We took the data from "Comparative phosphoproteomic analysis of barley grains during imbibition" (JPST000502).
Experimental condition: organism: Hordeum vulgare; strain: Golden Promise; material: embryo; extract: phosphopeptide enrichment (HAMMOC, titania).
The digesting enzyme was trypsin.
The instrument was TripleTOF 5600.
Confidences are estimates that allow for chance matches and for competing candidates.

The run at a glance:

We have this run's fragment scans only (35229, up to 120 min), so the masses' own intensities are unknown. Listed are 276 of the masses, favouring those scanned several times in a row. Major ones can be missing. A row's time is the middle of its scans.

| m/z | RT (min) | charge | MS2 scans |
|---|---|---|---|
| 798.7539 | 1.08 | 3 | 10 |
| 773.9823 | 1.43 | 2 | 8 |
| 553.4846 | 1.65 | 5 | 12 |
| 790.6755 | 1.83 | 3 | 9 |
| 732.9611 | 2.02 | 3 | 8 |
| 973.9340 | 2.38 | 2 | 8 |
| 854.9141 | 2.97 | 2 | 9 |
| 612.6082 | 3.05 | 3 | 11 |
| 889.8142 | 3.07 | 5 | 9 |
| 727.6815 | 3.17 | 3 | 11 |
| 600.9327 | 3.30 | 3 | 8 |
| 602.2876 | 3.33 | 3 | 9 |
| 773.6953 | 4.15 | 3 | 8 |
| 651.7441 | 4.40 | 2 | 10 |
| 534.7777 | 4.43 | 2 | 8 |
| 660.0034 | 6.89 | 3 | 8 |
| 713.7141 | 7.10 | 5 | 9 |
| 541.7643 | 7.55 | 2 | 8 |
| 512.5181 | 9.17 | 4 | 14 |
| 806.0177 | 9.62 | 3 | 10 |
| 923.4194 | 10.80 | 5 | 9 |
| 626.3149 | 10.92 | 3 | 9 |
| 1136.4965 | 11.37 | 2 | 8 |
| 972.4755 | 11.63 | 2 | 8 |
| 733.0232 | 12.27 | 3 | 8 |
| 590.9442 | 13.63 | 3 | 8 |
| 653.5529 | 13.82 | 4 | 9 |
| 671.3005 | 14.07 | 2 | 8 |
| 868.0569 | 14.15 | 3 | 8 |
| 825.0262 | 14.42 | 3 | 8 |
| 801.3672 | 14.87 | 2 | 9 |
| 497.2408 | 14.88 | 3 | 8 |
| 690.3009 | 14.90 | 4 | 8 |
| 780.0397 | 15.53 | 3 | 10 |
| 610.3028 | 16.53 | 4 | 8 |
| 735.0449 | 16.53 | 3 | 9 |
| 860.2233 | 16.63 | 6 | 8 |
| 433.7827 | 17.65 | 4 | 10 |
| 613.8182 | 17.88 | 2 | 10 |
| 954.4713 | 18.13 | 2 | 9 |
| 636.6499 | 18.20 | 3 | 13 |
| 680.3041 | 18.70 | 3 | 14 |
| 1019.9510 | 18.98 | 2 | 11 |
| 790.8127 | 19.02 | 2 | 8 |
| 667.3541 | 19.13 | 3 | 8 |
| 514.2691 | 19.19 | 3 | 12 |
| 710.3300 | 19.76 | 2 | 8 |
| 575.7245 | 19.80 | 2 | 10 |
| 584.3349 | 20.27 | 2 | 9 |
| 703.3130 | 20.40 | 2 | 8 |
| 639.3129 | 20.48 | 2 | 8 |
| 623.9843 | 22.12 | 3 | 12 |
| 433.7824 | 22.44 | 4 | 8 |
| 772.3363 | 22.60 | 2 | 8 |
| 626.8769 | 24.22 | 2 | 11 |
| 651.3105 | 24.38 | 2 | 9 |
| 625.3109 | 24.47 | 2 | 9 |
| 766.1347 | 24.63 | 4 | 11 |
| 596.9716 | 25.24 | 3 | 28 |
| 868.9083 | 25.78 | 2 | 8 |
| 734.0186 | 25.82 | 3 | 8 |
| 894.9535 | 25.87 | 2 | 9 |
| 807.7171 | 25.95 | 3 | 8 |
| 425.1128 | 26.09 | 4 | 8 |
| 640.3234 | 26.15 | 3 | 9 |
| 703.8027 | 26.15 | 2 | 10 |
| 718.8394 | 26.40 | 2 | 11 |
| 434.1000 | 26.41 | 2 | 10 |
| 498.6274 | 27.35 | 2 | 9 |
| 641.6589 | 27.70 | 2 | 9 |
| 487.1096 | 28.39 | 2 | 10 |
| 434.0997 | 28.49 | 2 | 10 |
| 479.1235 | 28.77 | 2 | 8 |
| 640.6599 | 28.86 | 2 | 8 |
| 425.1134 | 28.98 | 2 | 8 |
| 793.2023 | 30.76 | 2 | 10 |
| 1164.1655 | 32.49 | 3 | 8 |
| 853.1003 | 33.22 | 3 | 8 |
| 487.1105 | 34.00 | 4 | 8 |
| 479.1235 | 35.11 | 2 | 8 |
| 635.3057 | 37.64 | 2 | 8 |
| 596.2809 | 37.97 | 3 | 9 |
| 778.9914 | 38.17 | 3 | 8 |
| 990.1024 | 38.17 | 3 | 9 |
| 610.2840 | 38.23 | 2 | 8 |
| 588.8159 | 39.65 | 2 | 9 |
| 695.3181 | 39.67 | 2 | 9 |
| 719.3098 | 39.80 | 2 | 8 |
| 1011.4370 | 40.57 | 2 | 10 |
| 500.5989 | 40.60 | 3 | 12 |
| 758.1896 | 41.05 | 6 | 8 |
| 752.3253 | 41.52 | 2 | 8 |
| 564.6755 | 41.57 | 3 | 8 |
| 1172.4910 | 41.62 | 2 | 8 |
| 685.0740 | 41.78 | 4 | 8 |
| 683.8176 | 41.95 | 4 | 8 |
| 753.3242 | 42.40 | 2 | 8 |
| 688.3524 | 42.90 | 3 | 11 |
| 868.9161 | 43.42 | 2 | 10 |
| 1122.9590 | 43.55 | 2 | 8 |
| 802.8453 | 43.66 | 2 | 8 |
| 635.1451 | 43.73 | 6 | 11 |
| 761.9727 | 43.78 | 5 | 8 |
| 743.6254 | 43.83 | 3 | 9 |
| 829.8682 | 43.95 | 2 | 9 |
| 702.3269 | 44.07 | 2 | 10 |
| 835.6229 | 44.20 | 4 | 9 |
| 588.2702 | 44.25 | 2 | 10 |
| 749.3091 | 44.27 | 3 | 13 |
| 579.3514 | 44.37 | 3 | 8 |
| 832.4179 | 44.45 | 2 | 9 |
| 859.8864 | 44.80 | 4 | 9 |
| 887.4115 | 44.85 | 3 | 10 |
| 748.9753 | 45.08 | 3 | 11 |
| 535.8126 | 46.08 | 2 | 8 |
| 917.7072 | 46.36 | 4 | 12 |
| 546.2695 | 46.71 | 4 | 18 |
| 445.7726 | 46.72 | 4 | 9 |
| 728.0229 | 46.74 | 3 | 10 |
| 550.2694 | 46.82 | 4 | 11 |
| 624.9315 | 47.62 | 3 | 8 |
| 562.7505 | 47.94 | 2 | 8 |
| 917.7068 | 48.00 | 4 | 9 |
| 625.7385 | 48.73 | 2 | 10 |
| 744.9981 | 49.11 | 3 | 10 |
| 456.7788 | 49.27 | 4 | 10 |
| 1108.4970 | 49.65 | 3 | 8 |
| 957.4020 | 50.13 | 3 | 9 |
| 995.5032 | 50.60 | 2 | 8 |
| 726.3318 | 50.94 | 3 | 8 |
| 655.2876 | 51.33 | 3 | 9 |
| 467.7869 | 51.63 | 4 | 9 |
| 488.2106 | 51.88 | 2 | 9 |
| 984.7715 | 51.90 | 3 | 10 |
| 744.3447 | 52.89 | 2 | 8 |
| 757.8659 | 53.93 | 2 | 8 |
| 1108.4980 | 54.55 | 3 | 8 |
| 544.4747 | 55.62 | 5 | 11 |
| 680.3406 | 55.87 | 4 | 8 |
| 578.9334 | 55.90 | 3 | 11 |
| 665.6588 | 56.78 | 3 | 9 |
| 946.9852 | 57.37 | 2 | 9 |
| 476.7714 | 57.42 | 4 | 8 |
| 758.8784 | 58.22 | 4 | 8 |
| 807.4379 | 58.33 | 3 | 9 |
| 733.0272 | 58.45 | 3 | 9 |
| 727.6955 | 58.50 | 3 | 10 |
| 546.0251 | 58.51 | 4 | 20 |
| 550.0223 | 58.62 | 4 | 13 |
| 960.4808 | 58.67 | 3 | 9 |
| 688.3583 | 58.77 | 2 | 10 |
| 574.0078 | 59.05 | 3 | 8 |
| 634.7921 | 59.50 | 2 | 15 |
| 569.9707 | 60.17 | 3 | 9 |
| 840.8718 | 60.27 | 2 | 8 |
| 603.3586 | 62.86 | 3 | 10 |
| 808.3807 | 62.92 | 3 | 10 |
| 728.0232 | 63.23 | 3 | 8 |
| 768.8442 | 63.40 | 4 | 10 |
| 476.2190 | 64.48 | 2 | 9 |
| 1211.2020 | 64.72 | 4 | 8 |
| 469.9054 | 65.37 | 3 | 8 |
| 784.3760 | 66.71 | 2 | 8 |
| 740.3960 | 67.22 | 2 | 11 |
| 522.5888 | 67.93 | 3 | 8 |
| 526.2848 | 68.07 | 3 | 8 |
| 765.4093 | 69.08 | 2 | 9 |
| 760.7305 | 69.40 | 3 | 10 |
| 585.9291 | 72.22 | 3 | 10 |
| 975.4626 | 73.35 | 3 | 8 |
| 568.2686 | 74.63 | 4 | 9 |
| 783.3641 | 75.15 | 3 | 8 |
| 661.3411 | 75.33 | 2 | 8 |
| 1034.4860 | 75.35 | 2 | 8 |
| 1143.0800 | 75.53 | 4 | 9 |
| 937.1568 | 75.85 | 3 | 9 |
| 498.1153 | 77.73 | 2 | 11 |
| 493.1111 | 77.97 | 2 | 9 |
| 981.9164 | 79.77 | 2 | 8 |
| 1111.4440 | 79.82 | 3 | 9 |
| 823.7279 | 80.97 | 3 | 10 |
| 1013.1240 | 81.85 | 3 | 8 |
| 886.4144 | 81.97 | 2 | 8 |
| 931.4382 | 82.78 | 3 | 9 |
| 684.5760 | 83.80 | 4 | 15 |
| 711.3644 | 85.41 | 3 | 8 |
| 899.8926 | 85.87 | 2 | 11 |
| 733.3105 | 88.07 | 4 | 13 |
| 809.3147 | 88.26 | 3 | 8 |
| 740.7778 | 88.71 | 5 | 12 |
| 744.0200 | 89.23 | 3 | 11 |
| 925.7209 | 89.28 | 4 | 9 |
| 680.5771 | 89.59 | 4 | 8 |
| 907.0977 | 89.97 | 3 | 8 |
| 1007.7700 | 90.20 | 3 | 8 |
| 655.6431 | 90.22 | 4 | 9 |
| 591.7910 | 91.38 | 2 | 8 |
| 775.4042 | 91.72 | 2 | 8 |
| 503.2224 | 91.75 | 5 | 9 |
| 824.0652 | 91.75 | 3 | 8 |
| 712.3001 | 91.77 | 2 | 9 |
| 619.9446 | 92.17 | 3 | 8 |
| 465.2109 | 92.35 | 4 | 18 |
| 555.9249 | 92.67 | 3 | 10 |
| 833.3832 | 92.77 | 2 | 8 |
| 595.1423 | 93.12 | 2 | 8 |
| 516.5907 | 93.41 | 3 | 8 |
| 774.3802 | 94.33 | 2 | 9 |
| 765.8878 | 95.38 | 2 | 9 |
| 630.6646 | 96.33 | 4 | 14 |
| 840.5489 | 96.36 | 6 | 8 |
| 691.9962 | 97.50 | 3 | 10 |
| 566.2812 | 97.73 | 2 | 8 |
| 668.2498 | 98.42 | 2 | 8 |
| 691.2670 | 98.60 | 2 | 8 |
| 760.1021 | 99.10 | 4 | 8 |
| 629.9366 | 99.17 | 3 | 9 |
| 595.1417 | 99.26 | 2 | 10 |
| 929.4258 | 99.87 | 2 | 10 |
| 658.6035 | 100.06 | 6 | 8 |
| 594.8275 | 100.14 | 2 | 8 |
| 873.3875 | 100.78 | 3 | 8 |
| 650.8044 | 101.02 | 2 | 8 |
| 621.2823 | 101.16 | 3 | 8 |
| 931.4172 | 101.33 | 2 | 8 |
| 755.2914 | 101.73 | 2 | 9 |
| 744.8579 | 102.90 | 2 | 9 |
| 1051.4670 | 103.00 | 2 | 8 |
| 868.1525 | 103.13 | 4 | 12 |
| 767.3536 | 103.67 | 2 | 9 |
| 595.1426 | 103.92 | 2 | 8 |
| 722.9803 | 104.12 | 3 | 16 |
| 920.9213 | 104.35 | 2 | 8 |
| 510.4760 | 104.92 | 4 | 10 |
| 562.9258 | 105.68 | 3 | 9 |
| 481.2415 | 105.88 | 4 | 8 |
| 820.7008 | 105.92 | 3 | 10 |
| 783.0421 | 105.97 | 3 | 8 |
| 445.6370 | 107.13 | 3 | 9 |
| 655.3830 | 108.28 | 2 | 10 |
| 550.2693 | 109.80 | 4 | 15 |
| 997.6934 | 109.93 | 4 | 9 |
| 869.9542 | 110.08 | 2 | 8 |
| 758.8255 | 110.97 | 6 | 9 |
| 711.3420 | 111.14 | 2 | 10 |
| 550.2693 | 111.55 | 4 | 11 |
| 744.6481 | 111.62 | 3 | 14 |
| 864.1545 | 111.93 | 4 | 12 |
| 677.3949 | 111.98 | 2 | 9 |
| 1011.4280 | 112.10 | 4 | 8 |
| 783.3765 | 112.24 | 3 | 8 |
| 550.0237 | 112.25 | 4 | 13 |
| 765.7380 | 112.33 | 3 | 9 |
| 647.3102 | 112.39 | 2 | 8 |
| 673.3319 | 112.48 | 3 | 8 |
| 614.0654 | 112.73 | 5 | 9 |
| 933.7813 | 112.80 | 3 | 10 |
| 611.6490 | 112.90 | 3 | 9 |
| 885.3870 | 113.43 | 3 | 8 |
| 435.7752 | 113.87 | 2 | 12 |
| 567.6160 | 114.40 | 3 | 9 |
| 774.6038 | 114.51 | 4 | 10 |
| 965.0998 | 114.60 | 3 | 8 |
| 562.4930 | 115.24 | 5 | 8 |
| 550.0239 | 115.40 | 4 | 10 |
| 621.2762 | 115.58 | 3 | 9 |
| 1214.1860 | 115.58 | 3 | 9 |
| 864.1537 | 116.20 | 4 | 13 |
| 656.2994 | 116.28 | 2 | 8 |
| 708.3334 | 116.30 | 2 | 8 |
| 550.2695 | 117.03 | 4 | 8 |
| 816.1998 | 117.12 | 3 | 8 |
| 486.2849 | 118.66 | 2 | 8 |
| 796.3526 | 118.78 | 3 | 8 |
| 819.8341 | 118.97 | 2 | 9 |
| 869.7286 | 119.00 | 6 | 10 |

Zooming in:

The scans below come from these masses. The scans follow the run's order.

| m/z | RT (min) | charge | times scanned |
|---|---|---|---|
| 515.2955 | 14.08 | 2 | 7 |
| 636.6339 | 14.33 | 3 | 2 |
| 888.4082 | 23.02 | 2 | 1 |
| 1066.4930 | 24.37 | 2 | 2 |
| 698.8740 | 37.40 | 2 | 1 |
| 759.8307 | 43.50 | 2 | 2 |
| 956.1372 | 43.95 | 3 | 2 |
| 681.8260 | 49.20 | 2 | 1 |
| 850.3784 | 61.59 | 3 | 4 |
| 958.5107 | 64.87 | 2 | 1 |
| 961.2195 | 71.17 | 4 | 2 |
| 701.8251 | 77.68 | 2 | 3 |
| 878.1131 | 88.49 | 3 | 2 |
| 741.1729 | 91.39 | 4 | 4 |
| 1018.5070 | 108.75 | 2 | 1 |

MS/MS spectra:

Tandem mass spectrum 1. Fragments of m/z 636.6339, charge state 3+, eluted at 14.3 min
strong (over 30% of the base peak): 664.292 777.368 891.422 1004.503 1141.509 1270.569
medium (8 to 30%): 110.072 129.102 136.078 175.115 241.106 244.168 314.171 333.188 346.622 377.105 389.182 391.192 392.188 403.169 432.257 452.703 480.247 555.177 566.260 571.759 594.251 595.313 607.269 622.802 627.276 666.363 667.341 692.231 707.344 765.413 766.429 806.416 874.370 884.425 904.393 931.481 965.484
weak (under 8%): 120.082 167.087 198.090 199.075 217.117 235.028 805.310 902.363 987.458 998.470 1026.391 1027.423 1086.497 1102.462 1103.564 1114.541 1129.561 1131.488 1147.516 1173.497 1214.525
Explained peaks: 110.07 imm H; 346.62 b6^2; 391.19 y3; 403.17 b7^2; 452.70 b8^2; 555.18 b5; 566.26 b10^2; 594.25 b6-98; 607.27 y5; 622.80 b11^2; 664.29 y6; 692.23 b6; 707.34 b7-98; 777.37 y7; 805.31 b7; 806.42 b8-98; 891.42 y8; 904.39 b8; 987.46 y9-17; 1004.50 y9; 1103.56 y10
Proposed sequence: KGS[+79.9663]SDHLVLNIGSESER (tentative, 55%); KGSS[+79.9663]DHLVLNIGSESER (tentative, 45%)
Too few site-determining ions to place the modification firmly.

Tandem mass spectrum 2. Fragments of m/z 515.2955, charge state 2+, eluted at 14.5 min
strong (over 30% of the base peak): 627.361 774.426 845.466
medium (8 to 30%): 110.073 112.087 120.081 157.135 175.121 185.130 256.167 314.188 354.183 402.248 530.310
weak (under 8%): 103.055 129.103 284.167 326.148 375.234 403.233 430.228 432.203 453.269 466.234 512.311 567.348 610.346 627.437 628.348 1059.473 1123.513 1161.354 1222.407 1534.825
Explained peaks: 112.09 imm R-17; 120.08 imm F; 157.14 a2; 175.12 y1; 185.13 b2; 256.17 b3; 314.19 y5^2; 402.25 y3; 403.23 b4; 530.31 y4; 610.35 b6-18; 627.36 y5; 628.35 b6; 774.43 y6; 845.47 y7
Proposed sequence: ALAFPQQVR (confident, 99%)

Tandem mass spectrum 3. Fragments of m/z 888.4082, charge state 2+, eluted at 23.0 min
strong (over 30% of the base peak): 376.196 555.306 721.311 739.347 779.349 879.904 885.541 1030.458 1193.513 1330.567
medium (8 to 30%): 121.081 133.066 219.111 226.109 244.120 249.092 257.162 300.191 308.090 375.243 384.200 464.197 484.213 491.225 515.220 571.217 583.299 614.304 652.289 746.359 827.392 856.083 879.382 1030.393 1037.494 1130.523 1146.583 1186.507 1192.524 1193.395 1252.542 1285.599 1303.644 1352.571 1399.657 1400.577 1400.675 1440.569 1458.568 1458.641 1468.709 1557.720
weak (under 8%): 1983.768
Explained peaks: 219.11 b2; 376.20 y3; 491.23 y4; 555.31 a5; 583.30 b5; 721.31 y11-17^2; 739.35 y6; 746.36 b6; 779.35 y12^2; 879.90 precursor-17^2; 1030.46 y8; 1037.49 b8; 1193.51 y9; 1285.60 b10; 1330.57 y10; 1458.64 y11; 1557.72 y12
Proposed sequence: AFVQHYYQTFDSNR (confident, 99%)

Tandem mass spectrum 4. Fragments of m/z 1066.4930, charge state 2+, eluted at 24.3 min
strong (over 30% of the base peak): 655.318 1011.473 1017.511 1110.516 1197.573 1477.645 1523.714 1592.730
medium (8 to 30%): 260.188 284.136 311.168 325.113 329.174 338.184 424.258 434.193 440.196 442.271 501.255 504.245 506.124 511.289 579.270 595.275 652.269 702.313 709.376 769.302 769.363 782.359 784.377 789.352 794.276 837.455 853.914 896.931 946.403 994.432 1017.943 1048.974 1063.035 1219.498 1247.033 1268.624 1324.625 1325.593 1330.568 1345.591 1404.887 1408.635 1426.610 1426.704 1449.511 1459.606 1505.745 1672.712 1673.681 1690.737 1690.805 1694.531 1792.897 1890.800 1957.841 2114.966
Explained peaks: 311.17 b3-18; 338.18 y2; 424.26 b4-18; 442.27 b4; 501.26 y3; 511.29 b5-98; 655.32 y5; 709.38 b7-98; 769.36 y6; 789.35 b7-18; 837.46 b9-98; 896.93 y17-98^2; 994.43 y8-17; 1011.47 y8; 1017.51 precursor-98^2; 1110.52 y9; 1197.57 y10; 1268.62 y11; 1345.59 b13-18; 1408.64 y13-18; 1477.65 b14; 1523.71 y14; 1592.73 y15-98; 1672.71 y15-18; 1673.68 y15-17; 1690.74 y15; 1957.84 b18
Proposed sequence: IQSIS[+79.9663]PTGASVQNNPGYYR (confident, 98%)

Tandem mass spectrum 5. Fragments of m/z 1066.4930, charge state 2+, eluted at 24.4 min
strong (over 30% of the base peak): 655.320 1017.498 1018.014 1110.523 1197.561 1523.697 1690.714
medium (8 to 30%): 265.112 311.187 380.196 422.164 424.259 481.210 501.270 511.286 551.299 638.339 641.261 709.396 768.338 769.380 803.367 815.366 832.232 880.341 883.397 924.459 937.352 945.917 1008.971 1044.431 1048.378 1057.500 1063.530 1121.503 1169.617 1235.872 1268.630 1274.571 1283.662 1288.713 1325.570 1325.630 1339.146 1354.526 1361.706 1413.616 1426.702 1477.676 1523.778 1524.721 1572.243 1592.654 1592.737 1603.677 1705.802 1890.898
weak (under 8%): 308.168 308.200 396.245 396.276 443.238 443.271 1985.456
The same precursor as scan 4 and at about the same time. Shared peaks include that scan's b14, y5, y9, y10, y14 and y15.
Explained peaks: 424.26 b4-18; 511.29 b5-98; 655.32 y5; 709.40 b7-98; 883.40 y7; 924.46 b10-98; 945.92 y17^2; 1017.50 precursor-98^2; 1057.50 precursor-18^2; 1110.52 y9; 1121.50 b11; 1197.56 y10; 1325.63 y12; 1477.68 b14; 1523.70 y14; 1592.74 y15-98; 1690.71 y15; 1705.80 y16-98
Proposed sequence: IQSIS[+79.9663]PTGASVQNNPGYYR (fairly confident, 90%)

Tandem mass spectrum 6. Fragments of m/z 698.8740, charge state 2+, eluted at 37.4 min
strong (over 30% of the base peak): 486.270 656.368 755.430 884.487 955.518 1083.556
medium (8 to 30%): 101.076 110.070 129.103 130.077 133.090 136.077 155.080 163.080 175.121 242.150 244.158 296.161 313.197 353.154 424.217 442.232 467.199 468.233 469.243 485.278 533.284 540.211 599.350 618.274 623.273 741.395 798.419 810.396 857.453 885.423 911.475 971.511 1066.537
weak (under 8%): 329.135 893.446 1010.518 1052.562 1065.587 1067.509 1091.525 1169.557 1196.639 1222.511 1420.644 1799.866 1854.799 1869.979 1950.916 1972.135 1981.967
Explained peaks: 175.12 y1; 242.15 int LQ; 296.16 b3-18; 424.22 b4-18; 442.23 b4; 469.24 y4-17; 486.27 y4; 533.28 y10-18^2; 599.35 y5; 656.37 y6; 755.43 y7; 884.49 y8; 911.48 b9; 955.52 y9; 1065.59 y10-18; 1066.54 y10-17
Proposed sequence: EALQAEVGLPVDR (confident, 99%)

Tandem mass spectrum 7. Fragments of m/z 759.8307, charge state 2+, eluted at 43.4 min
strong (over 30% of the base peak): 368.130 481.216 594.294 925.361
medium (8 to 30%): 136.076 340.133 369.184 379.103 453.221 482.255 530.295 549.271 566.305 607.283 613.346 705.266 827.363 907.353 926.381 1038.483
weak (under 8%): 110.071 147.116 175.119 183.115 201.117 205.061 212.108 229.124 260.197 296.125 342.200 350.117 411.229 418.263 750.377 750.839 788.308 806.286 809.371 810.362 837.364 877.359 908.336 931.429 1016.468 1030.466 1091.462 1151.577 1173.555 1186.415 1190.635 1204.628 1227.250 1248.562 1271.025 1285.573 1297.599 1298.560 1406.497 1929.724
Explained peaks: 136.08 imm Y; 205.06 b2; 340.13 a3; 350.12 b3-18; 368.13 b3; 379.10 int PNS[+79.9663]; 481.22 b4; 530.30 b5-64; 566.31 a5; 594.29 b5; 705.27 int PNS[+79.9663]PTQ; 750.84 precursor-18^2; 907.35 y8-18; 908.34 y8-17; 925.36 y8; 1298.56 b11
Proposed sequence: M[+15.9949]GYLIPNS[+79.9663]PTQTT (tentative, 60%); M[+15.9949]GYLIPNSPTQT[+79.9663]T (doubtful, 15%); M[+15.9949]GYLIPNSPT[+79.9663]QTT (doubtful, 10%)
Too few site-determining ions to place the modification firmly.

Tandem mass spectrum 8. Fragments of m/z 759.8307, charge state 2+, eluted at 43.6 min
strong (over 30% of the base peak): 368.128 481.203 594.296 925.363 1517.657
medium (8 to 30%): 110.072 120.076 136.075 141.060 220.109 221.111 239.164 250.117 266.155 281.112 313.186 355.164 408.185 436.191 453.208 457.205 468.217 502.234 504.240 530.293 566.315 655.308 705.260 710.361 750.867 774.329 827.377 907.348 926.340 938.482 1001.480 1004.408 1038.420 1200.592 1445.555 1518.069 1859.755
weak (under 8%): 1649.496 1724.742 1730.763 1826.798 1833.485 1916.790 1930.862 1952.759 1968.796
Explained peaks: 136.08 imm Y; 221.11 y2; 368.13 b3; 481.20 b4; 530.29 b5-64; 594.30 b5; 705.26 int PNS[+79.9663]PTQ; 827.38 y8-98; 907.35 y8-18; 925.36 y8; 1200.59 b11-98
Proposed sequence: M[+15.9949]GYLIPNS[+79.9663]PTQTT (leaning, 75%); M[+15.9949]GYLIPNSPT[+79.9663]QTT (doubtful, 10%)
Too few site-determining ions to place the modification firmly.

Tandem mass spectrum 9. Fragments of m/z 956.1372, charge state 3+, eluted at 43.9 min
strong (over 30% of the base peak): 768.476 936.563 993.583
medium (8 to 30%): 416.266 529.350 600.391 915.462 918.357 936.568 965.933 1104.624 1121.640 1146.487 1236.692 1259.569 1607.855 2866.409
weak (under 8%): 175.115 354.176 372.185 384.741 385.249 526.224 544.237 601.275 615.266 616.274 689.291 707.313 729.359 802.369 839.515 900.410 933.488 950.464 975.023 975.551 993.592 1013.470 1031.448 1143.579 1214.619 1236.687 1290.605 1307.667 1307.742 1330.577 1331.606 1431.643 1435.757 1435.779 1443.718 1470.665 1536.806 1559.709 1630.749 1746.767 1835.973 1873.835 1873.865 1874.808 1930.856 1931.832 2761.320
Explained peaks: 354.18 int QGPA; 384.74 y8^2; 416.27 y4; 529.35 y5; 600.39 y6; 768.48 y8; 839.52 y9; 918.36 b8; 936.56 y10; 950.46 precursor-17^3; 975.02 y21^2; 993.58 y11; 1031.45 b9; 1104.62 y12-17; 1121.64 y12; 1146.49 b10; 1236.69 y13; 1259.57 b11; 1330.58 b12; 1431.64 b13; 1435.76 y16; 1470.67 b14-18; 1536.81 y17; 1559.71 b15; 1607.86 y18; 1630.75 b16; 1835.97 y20; 1873.84 b18; 1930.86 b19; 2866.41 precursor
Proposed sequence: VSSSY[+79.9663]SNLLDLATGAADQGPAPAALGALR (fairly confident, 90%)

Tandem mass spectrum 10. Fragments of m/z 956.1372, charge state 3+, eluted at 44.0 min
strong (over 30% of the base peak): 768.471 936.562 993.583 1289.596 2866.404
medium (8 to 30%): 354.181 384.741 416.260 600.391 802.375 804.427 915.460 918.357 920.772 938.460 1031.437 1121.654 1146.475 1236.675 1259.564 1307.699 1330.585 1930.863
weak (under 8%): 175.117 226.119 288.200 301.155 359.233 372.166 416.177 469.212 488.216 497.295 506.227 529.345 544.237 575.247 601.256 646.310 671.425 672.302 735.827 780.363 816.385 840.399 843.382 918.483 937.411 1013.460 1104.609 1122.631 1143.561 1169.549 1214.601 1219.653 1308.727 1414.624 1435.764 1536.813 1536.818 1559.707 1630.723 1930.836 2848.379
The same precursor as scan 9 and at about the same time. Recurring here: scan 9's y8, y8^2, y10, y11, y12, y13, y16 and y17.
Explained peaks: 175.12 y1; 226.12 int GPA; 288.20 y2; 359.23 y3; 384.74 y8^2; 416.26 y4; 497.30 y11^2; 529.35 y5; 600.39 y6; 671.43 y7; 768.47 y8; 804.43 y18^2; 918.36 b8; 918.48 y20^2; 936.56 y10; 993.58 y11; 1031.44 b9; 1104.61 y12-17; 1121.65 y12; 1146.48 b10; 1219.65 y13-17; 1236.68 y13; 1259.56 b11; 1307.70 y14; 1330.59 b12; 1414.62 b13-17; 1435.76 y16; 1536.81 y17; 1559.71 b15; 1630.72 b16; 1930.84 b19; 2866.40 precursor
Proposed sequence: VSSSY[+79.9663]SNLLDLATGAADQGPAPAALGALR (leaning, 80%)

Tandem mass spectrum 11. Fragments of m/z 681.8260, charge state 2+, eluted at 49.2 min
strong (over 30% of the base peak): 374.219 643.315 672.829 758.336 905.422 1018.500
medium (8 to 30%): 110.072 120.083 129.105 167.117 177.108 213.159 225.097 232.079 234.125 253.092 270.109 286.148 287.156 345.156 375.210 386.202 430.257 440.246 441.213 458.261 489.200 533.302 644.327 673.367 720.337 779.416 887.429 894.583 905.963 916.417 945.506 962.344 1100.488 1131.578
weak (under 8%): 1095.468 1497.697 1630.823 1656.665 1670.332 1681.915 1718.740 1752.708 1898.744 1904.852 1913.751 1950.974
Explained peaks: 120.08 imm F; 232.08 b2; 270.11 int DGP; 286.15 y3-17; 345.16 b3; 374.22 y4; 441.21 b4-17; 643.32 y7; 672.83 precursor-18^2; 720.34 b6; 758.34 y8; 905.42 y9; 1018.50 y10; 1100.49 b11-17; 1131.58 y11
Proposed sequence: QCLIFDGPDAGAR (confident, 99%)

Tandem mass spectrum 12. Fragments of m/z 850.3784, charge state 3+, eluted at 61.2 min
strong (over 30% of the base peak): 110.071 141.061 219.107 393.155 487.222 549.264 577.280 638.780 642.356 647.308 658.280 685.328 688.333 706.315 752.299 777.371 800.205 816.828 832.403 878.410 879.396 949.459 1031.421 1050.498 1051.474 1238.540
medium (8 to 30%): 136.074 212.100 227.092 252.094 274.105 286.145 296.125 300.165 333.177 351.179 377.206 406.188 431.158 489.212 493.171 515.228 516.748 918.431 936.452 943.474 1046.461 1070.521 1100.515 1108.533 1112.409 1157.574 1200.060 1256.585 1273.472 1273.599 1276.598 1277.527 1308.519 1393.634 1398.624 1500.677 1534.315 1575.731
Explained peaks: 377.21 y3; 489.21 y4-17; 516.75 y10-18^2; 577.28 y5; 647.31 b6; 688.33 y6-18; 706.32 y6; 777.37 y7; 878.41 y8; 949.46 y9; 1050.50 y10; 1276.60 y12
Proposed sequence: AFLGEEGTISTS[+79.9663]PETATAEAETEK (tentative, 55%); AFLGEEGTIS[+79.9663]TSPETATAEAETEK (doubtful, 20%); AFLGEEGT[+79.9663]ISTSPETATAEAETEK (doubtful, 10%); AFLGEEGTIST[+79.9663]SPETATAEAETEK (doubtful, 10%)
Too few site-determining ions to place the modification firmly.

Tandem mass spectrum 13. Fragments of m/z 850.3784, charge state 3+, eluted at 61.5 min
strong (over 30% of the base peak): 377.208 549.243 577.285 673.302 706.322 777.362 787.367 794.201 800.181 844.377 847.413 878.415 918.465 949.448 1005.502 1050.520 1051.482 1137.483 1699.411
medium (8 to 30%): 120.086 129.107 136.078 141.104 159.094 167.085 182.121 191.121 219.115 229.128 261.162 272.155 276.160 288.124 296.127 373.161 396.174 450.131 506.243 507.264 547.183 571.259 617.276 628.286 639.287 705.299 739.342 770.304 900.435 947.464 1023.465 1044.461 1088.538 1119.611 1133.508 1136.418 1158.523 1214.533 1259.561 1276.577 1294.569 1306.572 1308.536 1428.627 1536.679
Explained peaks: 191.12 a2; 219.12 b2; 261.16 int FL; 276.16 y2; 377.21 y3; 506.24 y4; 577.29 y5; 673.30 y13-98^2; 706.32 y6; 777.36 y7; 787.37 b8-18; 844.38 precursor-18^3; 878.42 y8; 900.44 b9-18; 918.47 b9; 949.45 y9; 1005.50 b10; 1050.52 y10; 1088.54 b11-18; 1259.56 y12-17; 1276.58 y12
Proposed sequence: AFLGEEGTISTS[+79.9663]PETATAEAETEK (leaning, 70%); AFLGEEGT[+79.9663]ISTSPETATAEAETEK (doubtful, 15%)
Too few site-determining ions to place the modification firmly.

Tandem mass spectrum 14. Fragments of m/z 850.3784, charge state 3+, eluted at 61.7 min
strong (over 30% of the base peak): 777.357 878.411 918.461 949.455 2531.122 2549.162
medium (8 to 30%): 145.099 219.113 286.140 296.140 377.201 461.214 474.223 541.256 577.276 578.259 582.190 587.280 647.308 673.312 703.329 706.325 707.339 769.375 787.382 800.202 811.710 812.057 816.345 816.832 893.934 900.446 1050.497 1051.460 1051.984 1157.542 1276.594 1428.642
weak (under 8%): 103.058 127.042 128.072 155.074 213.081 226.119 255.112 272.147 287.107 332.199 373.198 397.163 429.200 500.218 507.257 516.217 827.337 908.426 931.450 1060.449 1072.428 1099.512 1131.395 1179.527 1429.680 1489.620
Explained peaks: 219.11 b2; 332.20 b3; 377.20 y3; 429.20 int LGEE; 577.28 y5; 647.31 b6; 673.31 y13-98^2; 706.33 y6; 777.36 y7; 816.35 y15^2; 878.41 y8; 900.45 b9-18; 918.46 b9; 931.45 y9-18; 949.46 y9; 1050.50 y10; 1072.43 y20-17^2; 1179.53 y11; 1276.59 y12
Proposed sequence: AFLGEEGTISTS[+79.9663]PETATAEAETEK (fairly confident, 95%)

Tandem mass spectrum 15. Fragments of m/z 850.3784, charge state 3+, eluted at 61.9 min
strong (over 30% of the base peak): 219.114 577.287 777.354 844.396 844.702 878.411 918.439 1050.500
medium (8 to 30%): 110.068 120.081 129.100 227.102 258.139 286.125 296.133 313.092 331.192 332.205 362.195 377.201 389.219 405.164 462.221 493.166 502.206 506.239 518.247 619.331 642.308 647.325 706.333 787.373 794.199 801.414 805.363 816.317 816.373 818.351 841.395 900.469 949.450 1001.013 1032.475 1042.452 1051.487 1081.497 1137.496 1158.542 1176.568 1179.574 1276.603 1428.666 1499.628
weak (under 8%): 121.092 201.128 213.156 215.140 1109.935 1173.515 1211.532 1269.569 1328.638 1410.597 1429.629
The same precursor as scan 14 and at about the same time. The peaks in common include that scan's y3, y5, y6, y7, y8, y9, y10 and y12.
Explained peaks: 120.08 imm F; 215.14 int TI; 219.11 b2; 227.10 int PE; 377.20 y3; 389.22 b4; 506.24 y4; 577.29 y5; 706.33 y6; 777.35 y7; 787.37 b8-18; 805.36 b8; 844.70 precursor-17^3; 878.41 y8; 918.44 b9; 949.45 y9; 1032.48 y10-18; 1050.50 y10; 1276.60 y12; 1499.63 b14
Proposed sequence: AFLGEEGTISTS[+79.9663]PETATAEAETEK (leaning, 65%); AFLGEEGTIS[+79.9663]TSPETATAEAETEK (doubtful, 20%); AFLGEEGTIST[+79.9663]SPETATAEAETEK (doubtful, 10%)
Too few site-determining ions to place the modification firmly.

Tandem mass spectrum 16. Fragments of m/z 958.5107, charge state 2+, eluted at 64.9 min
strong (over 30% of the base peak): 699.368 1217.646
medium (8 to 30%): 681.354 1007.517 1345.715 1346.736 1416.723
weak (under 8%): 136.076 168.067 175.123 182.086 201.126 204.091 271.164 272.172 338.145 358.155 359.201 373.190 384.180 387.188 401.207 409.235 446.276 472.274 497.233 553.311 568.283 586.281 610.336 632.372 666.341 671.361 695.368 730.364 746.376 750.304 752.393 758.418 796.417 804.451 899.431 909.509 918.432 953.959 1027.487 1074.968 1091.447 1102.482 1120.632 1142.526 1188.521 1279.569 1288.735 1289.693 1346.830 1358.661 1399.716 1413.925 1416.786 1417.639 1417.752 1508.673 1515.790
Explained peaks: 136.08 imm Y; 201.13 int LS; 387.19 int SEVA; 401.21 b4; 446.28 y4; 632.37 y6; 681.35 b8-18; 699.37 b8; 730.36 y7-17; 758.42 y15^2; 796.42 b9; 909.51 b10; 1007.52 y9; 1217.65 y11; 1345.72 y13; 1399.72 y14-17; 1416.72 y14; 1515.79 y15
Proposed sequence: ALSEVAGAPLPYDSVTAVR (fairly confident, 85%)

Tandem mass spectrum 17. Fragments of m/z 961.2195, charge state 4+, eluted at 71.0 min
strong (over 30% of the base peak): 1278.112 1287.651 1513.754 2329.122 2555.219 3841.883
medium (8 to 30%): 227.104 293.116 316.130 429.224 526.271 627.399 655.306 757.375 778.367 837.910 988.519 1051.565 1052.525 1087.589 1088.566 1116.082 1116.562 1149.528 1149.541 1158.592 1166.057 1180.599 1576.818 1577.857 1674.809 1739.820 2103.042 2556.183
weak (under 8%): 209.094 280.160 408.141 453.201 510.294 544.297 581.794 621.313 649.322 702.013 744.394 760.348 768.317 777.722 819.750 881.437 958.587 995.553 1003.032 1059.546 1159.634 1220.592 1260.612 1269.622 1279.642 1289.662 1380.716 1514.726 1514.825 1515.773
Explained peaks: 209.09 int EP-18; 227.10 int EP; 293.12 b2; 408.14 b3; 453.20 int EPEP; 510.29 int PIVAE; 526.27 y10-98^2; 544.30 b9^2; 627.40 y6; 649.32 b5; 757.38 b13^2; 760.35 b6-18; 778.37 b6; 837.91 y15^2; 1003.03 y19-98^2; 1051.57 y10-98; 1087.59 b9; 1116.08 y21-98^2; 1149.53 y10; 1158.59 b10; 1180.60 y11-98; 1220.59 y22-18^2; 1269.62 b11-18; 1278.11 y23^2; 1279.64 y12-98; 1287.65 b11; 1380.72 y13-98; 1513.75 b13; 1576.82 y15-98; 1674.81 y15; 1739.82 b15; 2103.04 y19; 2329.12 y21; 2555.22 y23; 3841.88 precursor
Proposed sequence: YEDLKEPIVAEPEPEPAM[+15.9949]IPVTVEPEES[+79.9663]PRAVGK (fairly confident, 90%)

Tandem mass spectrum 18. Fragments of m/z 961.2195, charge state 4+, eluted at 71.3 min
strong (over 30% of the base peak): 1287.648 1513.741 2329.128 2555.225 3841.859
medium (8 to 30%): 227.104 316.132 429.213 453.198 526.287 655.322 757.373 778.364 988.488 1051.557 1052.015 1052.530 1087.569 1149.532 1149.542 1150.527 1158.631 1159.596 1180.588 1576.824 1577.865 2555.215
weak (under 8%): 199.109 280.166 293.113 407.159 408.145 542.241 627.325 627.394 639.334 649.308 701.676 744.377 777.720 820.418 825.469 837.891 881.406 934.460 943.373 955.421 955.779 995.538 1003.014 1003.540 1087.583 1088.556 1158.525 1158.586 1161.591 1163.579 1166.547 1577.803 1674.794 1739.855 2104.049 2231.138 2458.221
The same precursor as scan 17 and at about the same time. Shared peaks include scan 17's b13, b13^2, b15, y6, y10, y15, y21 and y23.
Explained peaks: 199.11 int EP-28; 227.10 int EP; 293.11 b2; 316.13 int PAM[+15.9949]; 408.15 b3; 429.21 b7-18^2; 453.20 int EPEP; 526.29 y10-98^2; 627.39 y6; 701.68 y19^3; 757.37 b13^2; 778.36 b6; 825.47 y8-98; 988.49 b8; 1003.01 y19-98^2; 1051.56 y10-98; 1052.02 y19^2; 1087.57 b9; 1149.53 y10; 1150.53 y10 13C; 1158.59 b10; 1180.59 y11-98; 1287.65 b11; 1513.74 b13; 1576.82 y15-98; 1674.79 y15; 1739.86 b15; 2104.05 b19-64; 2231.14 y21-98; 2329.13 y21; 2555.22 y23; 3841.86 precursor
Proposed sequence: YEDLKEPIVAEPEPEPAM[+15.9949]IPVTVEPEES[+79.9663]PRAVGK (fairly confident, 90%)

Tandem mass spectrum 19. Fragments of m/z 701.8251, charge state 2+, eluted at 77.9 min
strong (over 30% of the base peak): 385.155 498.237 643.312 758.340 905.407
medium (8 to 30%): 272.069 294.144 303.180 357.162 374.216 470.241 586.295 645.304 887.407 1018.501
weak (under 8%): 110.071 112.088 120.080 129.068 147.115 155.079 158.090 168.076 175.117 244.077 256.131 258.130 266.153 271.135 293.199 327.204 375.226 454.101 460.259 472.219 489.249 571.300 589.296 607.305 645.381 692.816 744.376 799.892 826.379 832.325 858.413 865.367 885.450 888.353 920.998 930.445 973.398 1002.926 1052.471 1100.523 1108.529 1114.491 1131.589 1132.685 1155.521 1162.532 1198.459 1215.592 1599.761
Compared with scan 11, the neutral mass is about 40.00 Da heavier. Recurring here: scan 11's y4, y7, y8, y9, y10 and y11. Moved by the same mass: scan 11's b2 to 272.07, b3 to 385.16.
Explained peaks: 112.09 imm R-17; 120.08 imm F; 158.09 y1-17; 175.12 y1; 244.08 a2; 272.07 b2; 303.18 y3; 357.16 a3; 374.22 y4; 385.16 b3; 470.24 a4; 472.22 y5-17; 489.25 y5; 498.24 b4; 586.30 y6; 643.31 y7; 645.30 b5; 692.82 precursor-18^2; 758.34 y8; 887.41 y9-18; 905.41 y9; 1018.50 y10; 1131.59 y11
Proposed sequence: [-17.0265]-QC[+57.0215]LIFDGPDAGAR (confident, 99%)

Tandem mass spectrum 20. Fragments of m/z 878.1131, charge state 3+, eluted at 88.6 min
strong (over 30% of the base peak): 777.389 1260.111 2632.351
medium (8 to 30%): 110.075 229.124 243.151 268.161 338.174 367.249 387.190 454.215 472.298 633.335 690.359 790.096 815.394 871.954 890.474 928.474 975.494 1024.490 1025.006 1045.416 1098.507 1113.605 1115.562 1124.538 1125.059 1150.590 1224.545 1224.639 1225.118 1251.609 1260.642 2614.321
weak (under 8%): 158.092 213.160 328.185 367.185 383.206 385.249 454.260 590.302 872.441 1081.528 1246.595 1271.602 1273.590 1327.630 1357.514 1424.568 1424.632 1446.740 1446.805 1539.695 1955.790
Explained peaks: nothing assigned
Proposed sequence: not identified

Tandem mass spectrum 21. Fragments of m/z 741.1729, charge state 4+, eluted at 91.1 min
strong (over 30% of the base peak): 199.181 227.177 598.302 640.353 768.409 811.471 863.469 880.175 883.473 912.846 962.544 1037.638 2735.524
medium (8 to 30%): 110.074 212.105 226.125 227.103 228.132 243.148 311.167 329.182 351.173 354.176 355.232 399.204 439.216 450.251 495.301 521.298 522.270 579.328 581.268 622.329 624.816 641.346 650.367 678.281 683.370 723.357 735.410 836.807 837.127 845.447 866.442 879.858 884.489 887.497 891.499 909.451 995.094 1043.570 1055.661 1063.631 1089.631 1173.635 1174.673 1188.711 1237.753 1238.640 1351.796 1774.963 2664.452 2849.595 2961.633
Explained peaks: 110.07 imm H; 199.18 a2; 227.18 b2; 228.13 int AGV; 329.18 y3-18; 355.23 b4; 811.47 y7-98; 836.81 y23^3; 887.50 y15^2; 909.45 y7; 1037.64 y9-98; 1043.57 y19^2; 1089.63 b12; 1188.71 b13; 1237.75 y11-98; 1351.80 y12-98; 2664.45 y25; 2735.52 y26
Proposed sequence: LLAGVTIAHGGVVPNINTVLLPKRT[+79.9663]AEK (fairly confident, 90%)

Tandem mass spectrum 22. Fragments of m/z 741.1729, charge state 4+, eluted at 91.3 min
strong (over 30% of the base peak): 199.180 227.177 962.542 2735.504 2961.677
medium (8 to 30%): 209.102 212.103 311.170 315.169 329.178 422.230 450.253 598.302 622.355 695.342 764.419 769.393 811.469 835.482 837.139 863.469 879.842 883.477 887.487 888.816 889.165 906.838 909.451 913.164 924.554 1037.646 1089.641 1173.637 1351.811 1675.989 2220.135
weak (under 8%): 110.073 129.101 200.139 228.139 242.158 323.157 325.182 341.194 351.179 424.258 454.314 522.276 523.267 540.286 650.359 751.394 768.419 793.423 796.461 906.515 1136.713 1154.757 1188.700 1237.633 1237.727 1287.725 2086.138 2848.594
Same precursor as scan 21 and at about the same time. Recurring here: that scan's b2, b12, b13, y7, y15^2 and y26.
Explained peaks: 110.07 imm H; 129.10 y1-18; 199.18 a2; 209.10 int AH; 212.10 int PN; 227.18 b2; 311.17 int VPN; 315.17 int NTV; 329.18 y3-18; 351.18 int HGGV; 424.26 int VPNI; 811.47 y7-98; 887.49 y15^2; 888.82 y25^3; 909.45 y7; 924.55 y8-98; 1037.65 y9-98; 1089.64 b12; 1136.71 y10-98; 1188.70 b13; 1351.81 y12-98; 1675.99 y15-98; 2086.14 y19; 2735.50 y26; 2848.59 y27; 2961.68 precursor
Proposed sequence: LLAGVTIAHGGVVPNINTVLLPKRT[+79.9663]AEK (fairly confident, 90%)

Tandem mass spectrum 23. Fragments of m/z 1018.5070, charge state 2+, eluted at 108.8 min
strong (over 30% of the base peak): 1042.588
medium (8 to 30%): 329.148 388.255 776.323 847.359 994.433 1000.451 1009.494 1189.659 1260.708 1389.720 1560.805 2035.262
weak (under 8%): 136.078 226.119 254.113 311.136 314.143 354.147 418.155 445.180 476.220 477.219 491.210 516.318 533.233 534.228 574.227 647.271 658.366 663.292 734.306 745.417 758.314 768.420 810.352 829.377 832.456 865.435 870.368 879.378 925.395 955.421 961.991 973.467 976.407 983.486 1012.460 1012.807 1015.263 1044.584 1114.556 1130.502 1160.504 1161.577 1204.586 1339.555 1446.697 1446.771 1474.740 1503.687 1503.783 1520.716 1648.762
Explained peaks: 254.11 b3-18; 311.14 b4-18; 329.15 b4; 388.26 y4; 476.22 b5; 516.32 y6; 533.23 b6; 647.27 b8; 745.42 y9; 758.31 b9-18; 776.32 b9; 832.46 y10; 847.36 b10; 961.99 y22^2; 976.41 b11-18; 994.43 b11; 1009.49 precursor-18^2; 1042.59 y12; 1189.66 y13; 1204.59 b13; 1260.71 y14; 1389.72 y15; 1446.77 y16; 1503.78 y17; 1520.72 b17; 1560.81 y18; 1648.76 b19
Proposed sequence: [+42.0106]-AASGFGGGEAFPLSSAAGAGALK (confident, 99%)

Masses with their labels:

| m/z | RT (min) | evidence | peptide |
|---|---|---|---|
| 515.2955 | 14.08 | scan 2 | ALAFPQQVR |
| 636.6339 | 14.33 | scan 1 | KGS[+79.9663]SDHLVLNIGSESER (site uncertain) |
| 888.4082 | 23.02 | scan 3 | AFVQHYYQTFDSNR |
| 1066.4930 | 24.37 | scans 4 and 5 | IQSIS[+79.9663]PTGASVQNNPGYYR |
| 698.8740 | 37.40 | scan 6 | EALQAEVGLPVDR |
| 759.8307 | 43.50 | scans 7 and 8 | M[+15.9949]GYLIPNS[+79.9663]PTQTT (site uncertain) |
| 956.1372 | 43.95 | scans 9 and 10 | VSSSY[+79.9663]SNLLDLATGAADQGPAPAALGALR |
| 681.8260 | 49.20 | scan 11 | QCLIFDGPDAGAR |
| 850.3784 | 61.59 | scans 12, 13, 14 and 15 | AFLGEEGTISTS[+79.9663]PETATAEAETEK |
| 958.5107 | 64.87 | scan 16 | ALSEVAGAPLPYDSVTAVR |
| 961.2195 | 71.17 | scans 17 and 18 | YEDLKEPIVAEPEPEPAM[+15.9949]IPVTVEPEES[+79.9663]PRAVGK |
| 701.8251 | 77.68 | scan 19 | [-17.0265]-QC[+57.0215]LIFDGPDAGAR |
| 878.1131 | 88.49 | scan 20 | unlabelled |
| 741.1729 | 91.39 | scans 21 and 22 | LLAGVTIAHGGVVPNINTVLLPKRT[+79.9663]AEK |
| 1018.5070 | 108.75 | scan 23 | [+42.0106]-AASGFGGGEAFPLSSAAGAGALK |